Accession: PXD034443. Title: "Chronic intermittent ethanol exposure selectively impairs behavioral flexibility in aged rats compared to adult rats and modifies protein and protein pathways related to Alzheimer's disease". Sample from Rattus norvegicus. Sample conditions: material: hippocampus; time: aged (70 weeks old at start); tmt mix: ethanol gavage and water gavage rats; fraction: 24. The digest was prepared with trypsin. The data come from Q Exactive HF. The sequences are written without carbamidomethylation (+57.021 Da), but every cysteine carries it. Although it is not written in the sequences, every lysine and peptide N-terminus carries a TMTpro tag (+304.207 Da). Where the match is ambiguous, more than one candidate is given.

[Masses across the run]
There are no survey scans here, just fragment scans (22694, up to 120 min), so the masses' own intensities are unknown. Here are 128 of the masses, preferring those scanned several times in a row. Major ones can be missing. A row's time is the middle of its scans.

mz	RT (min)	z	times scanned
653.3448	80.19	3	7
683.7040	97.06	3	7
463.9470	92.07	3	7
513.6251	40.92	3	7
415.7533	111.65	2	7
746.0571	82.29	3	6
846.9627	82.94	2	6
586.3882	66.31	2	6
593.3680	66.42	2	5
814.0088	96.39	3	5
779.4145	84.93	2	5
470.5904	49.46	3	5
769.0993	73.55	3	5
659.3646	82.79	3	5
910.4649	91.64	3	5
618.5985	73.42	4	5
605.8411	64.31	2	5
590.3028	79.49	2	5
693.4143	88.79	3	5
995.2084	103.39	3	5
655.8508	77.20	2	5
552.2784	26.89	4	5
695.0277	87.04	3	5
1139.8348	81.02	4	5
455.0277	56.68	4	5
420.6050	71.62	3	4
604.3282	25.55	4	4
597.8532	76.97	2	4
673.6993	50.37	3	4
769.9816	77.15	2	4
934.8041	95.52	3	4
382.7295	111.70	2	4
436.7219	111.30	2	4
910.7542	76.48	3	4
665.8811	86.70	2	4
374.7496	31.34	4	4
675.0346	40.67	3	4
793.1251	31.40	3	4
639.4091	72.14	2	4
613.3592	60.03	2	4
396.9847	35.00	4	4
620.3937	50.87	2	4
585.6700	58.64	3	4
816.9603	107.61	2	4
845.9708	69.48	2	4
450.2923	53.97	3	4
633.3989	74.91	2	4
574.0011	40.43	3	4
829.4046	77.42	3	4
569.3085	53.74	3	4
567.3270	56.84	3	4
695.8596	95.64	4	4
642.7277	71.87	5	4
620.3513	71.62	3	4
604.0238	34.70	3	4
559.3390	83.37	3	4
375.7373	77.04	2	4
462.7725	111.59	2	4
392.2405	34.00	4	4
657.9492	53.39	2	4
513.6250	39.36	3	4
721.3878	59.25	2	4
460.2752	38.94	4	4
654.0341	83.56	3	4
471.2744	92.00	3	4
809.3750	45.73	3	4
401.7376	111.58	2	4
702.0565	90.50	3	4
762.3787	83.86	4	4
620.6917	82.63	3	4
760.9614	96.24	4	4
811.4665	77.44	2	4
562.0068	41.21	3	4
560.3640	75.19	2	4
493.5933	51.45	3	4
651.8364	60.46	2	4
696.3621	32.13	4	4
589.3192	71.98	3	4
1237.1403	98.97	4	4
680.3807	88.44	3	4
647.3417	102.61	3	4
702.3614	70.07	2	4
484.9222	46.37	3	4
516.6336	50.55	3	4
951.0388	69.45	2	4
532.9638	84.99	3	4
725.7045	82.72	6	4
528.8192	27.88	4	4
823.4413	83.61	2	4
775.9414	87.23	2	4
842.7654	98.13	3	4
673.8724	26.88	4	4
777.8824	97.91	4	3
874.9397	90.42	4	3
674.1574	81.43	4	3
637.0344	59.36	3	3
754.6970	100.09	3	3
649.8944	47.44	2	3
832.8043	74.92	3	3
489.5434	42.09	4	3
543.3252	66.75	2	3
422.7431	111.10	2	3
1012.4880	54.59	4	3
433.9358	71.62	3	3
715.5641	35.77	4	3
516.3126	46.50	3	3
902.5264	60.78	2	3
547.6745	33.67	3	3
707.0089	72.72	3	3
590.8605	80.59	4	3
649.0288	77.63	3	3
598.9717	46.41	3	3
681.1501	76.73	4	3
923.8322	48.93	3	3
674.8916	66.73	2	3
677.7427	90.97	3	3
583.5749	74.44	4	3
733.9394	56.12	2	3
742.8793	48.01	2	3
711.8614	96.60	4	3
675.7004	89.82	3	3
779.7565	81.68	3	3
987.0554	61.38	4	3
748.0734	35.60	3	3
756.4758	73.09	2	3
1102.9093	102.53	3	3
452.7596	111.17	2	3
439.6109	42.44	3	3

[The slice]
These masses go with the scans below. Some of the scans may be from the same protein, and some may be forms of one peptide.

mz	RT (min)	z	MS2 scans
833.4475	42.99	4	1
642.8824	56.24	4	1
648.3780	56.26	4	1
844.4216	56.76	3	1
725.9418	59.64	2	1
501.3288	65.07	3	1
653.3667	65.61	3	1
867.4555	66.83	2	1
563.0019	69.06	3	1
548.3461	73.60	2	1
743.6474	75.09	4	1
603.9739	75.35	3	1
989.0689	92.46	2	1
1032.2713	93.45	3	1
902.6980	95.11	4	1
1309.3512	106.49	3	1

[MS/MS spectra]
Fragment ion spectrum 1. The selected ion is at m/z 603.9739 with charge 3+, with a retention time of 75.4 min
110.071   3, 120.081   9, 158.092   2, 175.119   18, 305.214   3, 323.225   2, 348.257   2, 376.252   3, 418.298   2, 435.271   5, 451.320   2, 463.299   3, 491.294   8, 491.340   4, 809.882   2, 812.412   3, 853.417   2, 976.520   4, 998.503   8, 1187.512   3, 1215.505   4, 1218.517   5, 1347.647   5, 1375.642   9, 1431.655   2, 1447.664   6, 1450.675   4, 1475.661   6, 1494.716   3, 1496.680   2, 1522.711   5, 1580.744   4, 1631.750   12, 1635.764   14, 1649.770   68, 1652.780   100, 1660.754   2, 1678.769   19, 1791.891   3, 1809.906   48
Ion assignments:
y1 175.119
y3 435.271
y8 976.520
b10 1375.642
b11 1522.711
y1-17 158.092
y12-17 1431.655
a10 1347.647
a11 1494.716
p 1809.906
imm(F) 120.081
tag ion 305.214
Match: GSFSEQGINEFLR, carrying a sodium ion in place of a proton (+21.982 Da) at an undetermined site - 35%
Source protein: Protein disulfide-isomerase A6 (Pdia6, Q63081), if the peptide is right

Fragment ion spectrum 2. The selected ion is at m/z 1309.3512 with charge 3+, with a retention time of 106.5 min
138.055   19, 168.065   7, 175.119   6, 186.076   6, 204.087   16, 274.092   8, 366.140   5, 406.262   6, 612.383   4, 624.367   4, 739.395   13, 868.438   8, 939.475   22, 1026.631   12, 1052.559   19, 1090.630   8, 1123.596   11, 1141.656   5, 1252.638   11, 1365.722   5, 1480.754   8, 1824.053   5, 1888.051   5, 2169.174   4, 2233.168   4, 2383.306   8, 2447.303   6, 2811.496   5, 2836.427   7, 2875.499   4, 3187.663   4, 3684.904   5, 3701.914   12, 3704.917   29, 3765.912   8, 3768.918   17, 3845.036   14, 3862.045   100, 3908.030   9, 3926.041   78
Ion assignments:
y1 175.119
y9 1090.630
y13 1888.051
y16^2+ 1123.596
y25 3187.663
b1 406.262
b3 624.367
b4 739.395
b20 2836.427
y5-64 612.383
y9-64 1026.631
y10-64 1141.656
y13-64 1824.053
p 3926.041
Match: TAFDDAIAELDTLNEDSYKDSTLIM(+15.99)QLLR - 90%
Source protein: 14-3-3 protein gamma (Ywhag, P61983)

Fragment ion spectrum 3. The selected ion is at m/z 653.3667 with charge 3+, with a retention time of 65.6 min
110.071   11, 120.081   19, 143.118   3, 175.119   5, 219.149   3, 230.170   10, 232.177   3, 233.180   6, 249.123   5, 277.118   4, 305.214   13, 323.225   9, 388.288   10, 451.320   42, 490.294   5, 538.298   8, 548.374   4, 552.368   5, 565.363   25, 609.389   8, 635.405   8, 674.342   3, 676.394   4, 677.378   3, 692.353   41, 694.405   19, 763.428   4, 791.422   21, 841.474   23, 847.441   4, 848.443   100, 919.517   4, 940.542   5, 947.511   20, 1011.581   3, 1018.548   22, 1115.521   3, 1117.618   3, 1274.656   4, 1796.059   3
Ion assignments:
y1 451.320
y2 565.363
y3 694.405
y4 841.474
y5 940.542
y6 1011.581
b2 490.294
b4 692.353
b5 791.422
b6 848.443
b7 947.511
b8 1018.548
b9 1117.618
y3-18 676.394
y3-17 677.378
b4-18 674.342
a5 763.428
a7 919.517
int. FE-28 249.123
int. FE 277.118
imm(F) 120.081
tag ion 305.214
Match: GQSDVGVAVFENK - 99%
Source protein: Kelch-like family member 13 (Klhl13, F1LM44)

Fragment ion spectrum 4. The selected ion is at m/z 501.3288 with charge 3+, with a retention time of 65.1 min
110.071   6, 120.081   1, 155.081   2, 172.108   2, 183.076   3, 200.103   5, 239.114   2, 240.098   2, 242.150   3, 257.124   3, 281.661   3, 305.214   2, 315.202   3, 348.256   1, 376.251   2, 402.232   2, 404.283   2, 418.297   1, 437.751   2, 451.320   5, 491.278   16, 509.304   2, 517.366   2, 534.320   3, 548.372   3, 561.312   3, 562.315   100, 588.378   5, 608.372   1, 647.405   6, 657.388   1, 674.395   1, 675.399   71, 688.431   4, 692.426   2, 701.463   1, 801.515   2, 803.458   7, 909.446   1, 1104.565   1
Ion assignments:
y1 451.320
y2 588.378
y3 701.463
b1 404.283
b2 517.366
b4 688.431
b5 801.515
imm(H) 110.071
tag ion 305.214
Match: VLNGLLHK - 90%
Source protein: Ribosome binding factor A (Rbfa, D3ZT82)

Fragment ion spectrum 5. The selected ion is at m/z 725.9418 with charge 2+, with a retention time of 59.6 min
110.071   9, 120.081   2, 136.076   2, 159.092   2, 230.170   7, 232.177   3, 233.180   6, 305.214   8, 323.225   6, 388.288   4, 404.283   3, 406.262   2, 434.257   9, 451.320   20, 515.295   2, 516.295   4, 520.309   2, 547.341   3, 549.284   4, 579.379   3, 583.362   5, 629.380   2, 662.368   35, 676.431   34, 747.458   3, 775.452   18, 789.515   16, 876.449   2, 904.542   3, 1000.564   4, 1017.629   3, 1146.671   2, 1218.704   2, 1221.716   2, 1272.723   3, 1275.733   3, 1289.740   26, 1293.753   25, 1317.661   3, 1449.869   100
Ion assignments:
y1 451.320
y2 579.379
y3 676.431
y4 789.515
y5 904.542
y6 1017.629
b1 434.257
b2 547.341
b3 662.368
b4 775.452
b6 1000.564
a1 406.262
a4 747.458
tag ion 305.214
Match: ELDLPQK - 99%
Source protein: Activity-regulated cytoskeleton-associated protein (Arc, Q63053)

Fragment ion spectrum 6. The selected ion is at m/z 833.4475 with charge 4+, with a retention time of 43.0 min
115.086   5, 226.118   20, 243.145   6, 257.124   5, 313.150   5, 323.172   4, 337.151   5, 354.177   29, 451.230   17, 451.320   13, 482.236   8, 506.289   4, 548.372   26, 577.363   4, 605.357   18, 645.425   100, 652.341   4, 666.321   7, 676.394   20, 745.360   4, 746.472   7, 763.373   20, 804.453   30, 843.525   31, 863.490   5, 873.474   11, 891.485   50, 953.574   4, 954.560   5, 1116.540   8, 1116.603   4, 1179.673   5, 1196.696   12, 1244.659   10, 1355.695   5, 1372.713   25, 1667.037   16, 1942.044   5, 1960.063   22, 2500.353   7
Ion assignments:
y1 451.320
y2 548.372
y3 645.425
y4 746.472
y5 843.525
y8 1196.696
b3 506.289
b4 605.357
b5 676.394
b6 804.453
b7 891.485
b9 1116.603
b10 1244.659
b11 1372.713
y6-18 953.574
y6-17 954.560
y8-17 1179.673
y15-17 1942.044
b7-18 873.474
b11-17 1355.695
a4 577.363
a7 863.490
int. PQ 226.118
int. QQ 257.124
int. QSP 313.150
int. QPP 323.172
int. PQQ 354.177
int. QQPP 451.230
int. PQQQ 482.236
int. PQQPSQ 666.321
Match: GSGVAQSPQQQPPQQPSQPQQPTPPK - 99%
Source protein: Phosphofurin acidic cluster sorting protein 1 (Pacs1, O88588)

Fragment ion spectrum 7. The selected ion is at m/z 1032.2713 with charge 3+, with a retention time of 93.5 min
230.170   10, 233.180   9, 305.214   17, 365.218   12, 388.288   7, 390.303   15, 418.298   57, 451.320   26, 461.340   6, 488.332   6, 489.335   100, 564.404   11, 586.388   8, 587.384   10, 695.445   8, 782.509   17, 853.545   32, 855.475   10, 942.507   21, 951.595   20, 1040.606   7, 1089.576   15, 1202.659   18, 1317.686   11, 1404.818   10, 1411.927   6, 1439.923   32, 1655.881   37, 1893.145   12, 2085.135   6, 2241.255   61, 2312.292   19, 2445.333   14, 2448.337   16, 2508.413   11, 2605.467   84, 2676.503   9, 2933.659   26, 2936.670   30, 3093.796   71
Ion assignments:
y1 451.320
y2 564.404
y3 695.445
y4 855.475
y5 942.507
y6 1089.576
y7 1202.659
y8 1317.686
y11 1655.881
b1 418.298
b2 489.335
b3 586.388
b5 782.509
b6 853.545
b9 1439.923
b13 1893.145
a1 390.303
a2 461.340
a9 1411.927
int. APPV 365.218
int. PGK 587.384
tag ion 305.214
Match: LAPPVAPGKPQLDLFSCMLK - 99%
Source protein: BMP/retinoic acid-inducible neural-specific protein 1 (Brinp1, Q925T8)

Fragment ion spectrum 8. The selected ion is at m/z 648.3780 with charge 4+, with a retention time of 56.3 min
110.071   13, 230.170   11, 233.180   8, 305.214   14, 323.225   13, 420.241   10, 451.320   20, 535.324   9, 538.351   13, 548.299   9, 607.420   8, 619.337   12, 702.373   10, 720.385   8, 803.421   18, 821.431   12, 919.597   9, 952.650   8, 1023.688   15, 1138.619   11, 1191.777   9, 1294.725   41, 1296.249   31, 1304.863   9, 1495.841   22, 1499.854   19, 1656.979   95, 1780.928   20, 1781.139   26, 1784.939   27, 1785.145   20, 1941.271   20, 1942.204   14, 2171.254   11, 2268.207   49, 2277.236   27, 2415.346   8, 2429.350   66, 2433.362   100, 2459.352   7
Ion assignments:
y1 451.320
y9 1656.979
y15 2171.254
b1 420.241
b3 548.299
b4 619.337
b5 720.385
b6 821.431
b5-18 702.373
b6-18 803.421
tag ion 305.214
Match: DAGATTIPETKPEVVK + a sodium ion in place of a proton (+21.982 Da) (site open) - 40%
Source protein: High mobility group nucleosome-binding domain-containing protein 5 (Hmgn5, B4F777), if the peptide is right

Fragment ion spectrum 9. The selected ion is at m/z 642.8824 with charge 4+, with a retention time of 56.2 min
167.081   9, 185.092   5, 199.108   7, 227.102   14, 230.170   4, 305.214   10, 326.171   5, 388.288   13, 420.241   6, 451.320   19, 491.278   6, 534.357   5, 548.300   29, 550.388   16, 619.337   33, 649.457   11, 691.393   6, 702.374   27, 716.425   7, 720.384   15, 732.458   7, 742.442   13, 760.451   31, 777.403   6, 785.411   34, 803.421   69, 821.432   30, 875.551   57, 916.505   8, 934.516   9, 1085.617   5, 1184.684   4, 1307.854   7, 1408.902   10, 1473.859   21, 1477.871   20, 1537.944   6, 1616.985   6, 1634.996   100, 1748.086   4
Ion assignments:
y1 451.320
y2 550.388
y3 649.457
y5 875.551
y6 1307.854
y7 1408.902
y8 1537.944
y9 1634.996
y10 1748.086
b1 420.241
b2 491.278
b3 548.300
b4 619.337
b5 720.384
b6 821.432
b7 934.516
y9-18 1616.985
b5-18 702.374
b6-18 803.421
b7-18 916.505
int. PE-28 199.108
int. PE 227.102
int. PEV 326.171
int. TK 534.357
int. PETK 760.451
tag ion 305.214
Match: DAGATTIPETKPEVVK - 99%
Source protein: High mobility group nucleosome-binding domain-containing protein 5 (Hmgn5, B4F777)

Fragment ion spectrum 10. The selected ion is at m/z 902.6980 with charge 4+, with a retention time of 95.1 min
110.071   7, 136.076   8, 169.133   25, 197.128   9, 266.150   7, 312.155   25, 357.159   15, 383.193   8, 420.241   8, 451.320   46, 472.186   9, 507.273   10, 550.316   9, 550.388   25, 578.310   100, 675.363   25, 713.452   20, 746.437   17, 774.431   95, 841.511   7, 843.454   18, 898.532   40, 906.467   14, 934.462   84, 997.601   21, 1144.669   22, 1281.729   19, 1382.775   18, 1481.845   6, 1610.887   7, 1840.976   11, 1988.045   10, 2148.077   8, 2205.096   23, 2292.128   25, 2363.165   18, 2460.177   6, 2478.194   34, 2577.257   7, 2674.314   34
Ion assignments:
y1 451.320
y2 550.388
y3 713.452
y4 841.511
y5 898.532
y6 997.601
y7 1144.669
y8 1281.729
y9 1382.775
y10 1481.845
y11 1610.887
y13 1840.976
y14 1988.045
y15 2148.077
y16 2205.096
y17 2292.128
y18 2363.165
y19 2478.194
y20 2577.257
y21 2674.314
b1 420.241
b2 507.273
b3 578.310
b4 675.363
b5 774.431
b6 934.462
y19-18 2460.177
a3 550.316
a5 746.437
a6 906.467
int. PV-28 169.133
int. PV 197.128
int. PVD 312.155
int. PVC 357.159
int. PVDA 383.193
int. CPVD 472.186
imm(H) 110.071
imm(Y) 136.076
Match: DSAPVCPVDASGCFTEEVTHFVGQYVK - 99%
Source protein: Isoleucine--tRNA ligase, cytoplasmic (Iars1, F1LS86)

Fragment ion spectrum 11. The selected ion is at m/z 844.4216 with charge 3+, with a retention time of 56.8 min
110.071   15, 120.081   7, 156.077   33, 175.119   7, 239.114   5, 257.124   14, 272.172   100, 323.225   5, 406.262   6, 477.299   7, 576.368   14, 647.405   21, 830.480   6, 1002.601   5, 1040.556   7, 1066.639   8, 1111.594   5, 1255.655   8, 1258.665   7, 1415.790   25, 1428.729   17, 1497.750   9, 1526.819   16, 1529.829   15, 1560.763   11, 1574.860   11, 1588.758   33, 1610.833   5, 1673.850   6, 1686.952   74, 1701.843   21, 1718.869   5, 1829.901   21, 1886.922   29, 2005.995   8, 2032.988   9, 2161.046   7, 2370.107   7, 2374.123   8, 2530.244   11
Ion assignments: -
Match: unidentified

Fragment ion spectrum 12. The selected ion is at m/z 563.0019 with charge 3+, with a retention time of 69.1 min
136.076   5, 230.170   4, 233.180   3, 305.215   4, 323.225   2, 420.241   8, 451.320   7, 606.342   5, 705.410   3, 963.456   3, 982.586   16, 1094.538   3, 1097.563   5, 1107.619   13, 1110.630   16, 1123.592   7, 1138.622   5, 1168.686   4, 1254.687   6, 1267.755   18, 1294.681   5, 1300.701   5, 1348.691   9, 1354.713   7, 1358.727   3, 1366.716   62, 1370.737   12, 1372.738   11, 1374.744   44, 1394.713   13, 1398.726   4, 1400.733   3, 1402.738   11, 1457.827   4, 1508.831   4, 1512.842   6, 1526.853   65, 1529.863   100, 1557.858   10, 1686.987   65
Ion assignments:
y1 451.320
y6 982.586
y8 1168.686
y9 1267.755
b1 420.241
b3 606.342
b4 705.410
b8 1123.592
p 1686.987
tag ion 305.215
Match: DVSVPVAEIK with a sodium ion in place of a proton (+21.982 Da) (unlocalised) - 40%
Source protein: Phosphofurin acidic cluster sorting protein 1 (Pacs1, O88588), if the peptide is right

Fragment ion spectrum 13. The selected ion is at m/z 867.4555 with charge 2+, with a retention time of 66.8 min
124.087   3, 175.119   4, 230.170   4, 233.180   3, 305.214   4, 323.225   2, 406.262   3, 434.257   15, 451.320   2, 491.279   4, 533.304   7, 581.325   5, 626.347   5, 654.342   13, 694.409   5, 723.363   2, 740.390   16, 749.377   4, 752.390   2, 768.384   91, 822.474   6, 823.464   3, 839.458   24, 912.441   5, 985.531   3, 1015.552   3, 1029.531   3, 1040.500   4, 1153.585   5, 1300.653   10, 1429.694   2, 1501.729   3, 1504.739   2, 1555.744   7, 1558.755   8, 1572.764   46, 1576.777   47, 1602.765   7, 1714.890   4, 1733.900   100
Ion assignments:
y1 175.119
y5 533.304
y7 749.377
y8 912.441
y9 1040.500
y10 1153.585
y11 1300.653
b1 434.257
b2 581.325
b3 694.409
b4 822.474
b5 985.531
a1 406.262
p 1733.900
tag ion 305.214
Match: EFLQYSEGTLSR - 99%
Source protein: Activity-regulated cytoskeleton-associated protein (Arc, Q63053)

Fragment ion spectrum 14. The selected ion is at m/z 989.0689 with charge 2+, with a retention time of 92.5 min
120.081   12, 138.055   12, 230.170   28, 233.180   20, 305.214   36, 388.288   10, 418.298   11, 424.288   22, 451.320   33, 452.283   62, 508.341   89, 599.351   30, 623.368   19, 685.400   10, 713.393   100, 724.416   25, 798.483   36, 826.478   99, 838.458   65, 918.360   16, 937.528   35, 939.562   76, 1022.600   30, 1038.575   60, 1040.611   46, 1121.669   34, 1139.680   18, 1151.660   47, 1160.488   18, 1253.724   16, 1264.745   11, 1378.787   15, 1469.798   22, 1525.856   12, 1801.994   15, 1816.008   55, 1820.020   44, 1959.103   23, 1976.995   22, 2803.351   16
Ion assignments:
y1 451.320
y2 508.341
y3 623.368
y4 724.416
y5 838.458
y6 937.528
y7 1038.575
y8 1151.660
y9 1264.745
y10 1378.787
y11 1525.856
b1 452.283
b2 599.351
b3 713.393
b4 826.478
b5 939.562
b6 1040.611
b7 1139.680
b8 1253.724
b10 1469.798
b6-18 1022.600
b7-18 1121.669
a1 424.288
a3 685.400
a4 798.483
imm(F) 120.081
tag ion 305.214
Match: FFNILTVNTDGK - 99%
Source protein: Gamma-glutamyl hydrolase (Ggh, Q62867)

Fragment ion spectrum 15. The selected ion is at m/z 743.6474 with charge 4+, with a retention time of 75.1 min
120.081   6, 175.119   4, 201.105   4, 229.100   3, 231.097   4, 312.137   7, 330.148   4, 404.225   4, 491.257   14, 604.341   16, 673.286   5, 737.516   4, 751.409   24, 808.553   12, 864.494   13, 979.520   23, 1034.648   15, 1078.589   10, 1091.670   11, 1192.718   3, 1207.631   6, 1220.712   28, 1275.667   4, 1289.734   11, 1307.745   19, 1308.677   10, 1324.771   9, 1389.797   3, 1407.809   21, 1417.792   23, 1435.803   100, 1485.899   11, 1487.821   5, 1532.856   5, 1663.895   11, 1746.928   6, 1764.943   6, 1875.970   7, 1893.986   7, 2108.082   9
Ion assignments:
y1 175.119
y3 404.225
y4 491.257
y5 604.341
y6 751.409
y7 864.494
y8 979.520
y9 1078.589
y10 1207.631
y11 1308.677
b1 737.516
b2 808.553
b4 1034.648
b5 1091.670
b6 1220.712
b7 1307.745
b8 1435.803
b9 1532.856
b10 1663.895
b11 1764.943
b12 1893.986
b14 2108.082
b7-18 1289.734
b8-18 1417.792
b11-18 1746.928
b12-18 1875.970
b18-18^2+ 1275.667
a6 1192.718
a8 1407.809
int. PM-28 201.105
int. PM 229.100
int. TE 231.097
int. PMT-18 312.137
int. PMT 330.148
int. PMTEVD 673.286
imm(F) 120.081
Match: KAPEGESQPMTEVDLFISTQR - 99%
Source protein: Amyloid-beta A4 precursor protein-binding family A member 1 (Apba1, O35430)

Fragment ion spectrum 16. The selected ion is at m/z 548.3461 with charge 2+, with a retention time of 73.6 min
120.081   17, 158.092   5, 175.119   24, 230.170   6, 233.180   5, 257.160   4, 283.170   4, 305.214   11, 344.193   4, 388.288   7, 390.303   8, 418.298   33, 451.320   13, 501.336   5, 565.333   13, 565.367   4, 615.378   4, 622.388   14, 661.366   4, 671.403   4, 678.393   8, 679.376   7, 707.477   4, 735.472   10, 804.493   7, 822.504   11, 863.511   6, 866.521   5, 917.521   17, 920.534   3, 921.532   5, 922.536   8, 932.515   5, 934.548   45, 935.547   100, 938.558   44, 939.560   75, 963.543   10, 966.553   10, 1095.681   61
Ion assignments:
y1 175.119
y6 678.393
b1 418.298
b2 565.367
b3 622.388
b4 735.472
b5 822.504
y1-17 158.092
y2-17 257.160
y3-17 344.193
y6-17 661.366
b5-18 804.493
a1 390.303
a4 707.477
p 1095.681
imm(F) 120.081
tag ion 305.214
Match: LFGLSVR - 99%
Source protein: BMP/retinoic acid-inducible neural-specific protein 1 (Brinp1, Q925T8)

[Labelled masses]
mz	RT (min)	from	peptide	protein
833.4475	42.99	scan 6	GSGVAQSPQQQPPQQPSQPQQPTPPK	Pacs1
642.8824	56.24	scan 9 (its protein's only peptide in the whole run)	DAGATTIPETKPEVVK	Hmgn5 (rests on one peptide)
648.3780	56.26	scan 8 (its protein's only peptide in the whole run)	DAGATTIPETKPEVVK with a sodium ion in place of a proton (+21.982 Da); the site is not settled (only a guess)	Hmgn5, if the peptide is right (rests on one peptide)
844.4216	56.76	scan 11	unknown	-
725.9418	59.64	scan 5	ELDLPQK	Arc
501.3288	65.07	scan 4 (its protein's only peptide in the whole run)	VLNGLLHK	Rbfa (rests on one peptide)
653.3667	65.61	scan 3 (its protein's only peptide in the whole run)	GQSDVGVAVFENK	Klhl13 (rests on one peptide)
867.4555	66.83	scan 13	EFLQYSEGTLSR	Arc
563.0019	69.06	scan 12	DVSVPVAEIK with a sodium ion in place of a proton (+21.982 Da) (unlocalised) (only a guess)	Pacs1, if the peptide is right
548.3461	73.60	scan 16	LFGLSVR	Brinp1
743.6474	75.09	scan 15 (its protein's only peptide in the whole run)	KAPEGESQPMTEVDLFISTQR	Apba1 (rests on one peptide)
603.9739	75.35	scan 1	GSFSEQGINEFLR + a sodium ion in place of a proton (+21.982 Da) (site open) (only a guess)	Pdia6, if the peptide is right
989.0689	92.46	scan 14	FFNILTVNTDGK	Ggh
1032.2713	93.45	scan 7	LAPPVAPGKPQLDLFSCMLK	Brinp1
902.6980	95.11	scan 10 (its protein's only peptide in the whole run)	DSAPVCPVDASGCFTEEVTHFVGQYVK	Iars1 (rests on one peptide)
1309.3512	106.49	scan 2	TAFDDAIAELDTLNEDSYKDSTLIM(+15.99)QLLR	Ywhag

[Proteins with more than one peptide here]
- Scans 5 and 13: 2 peptides of Activity-regulated cytoskeleton-associated protein (Arc, Q63053). These scans cover residues 270-281 and 287-293 of its 396 residues.
- Scans 7 and 16: 2 peptides of BMP/retinoic acid-inducible neural-specific protein 1 (Brinp1, Q925T8). These scans cover residues 363-369 and 705-724 of its 760 residues.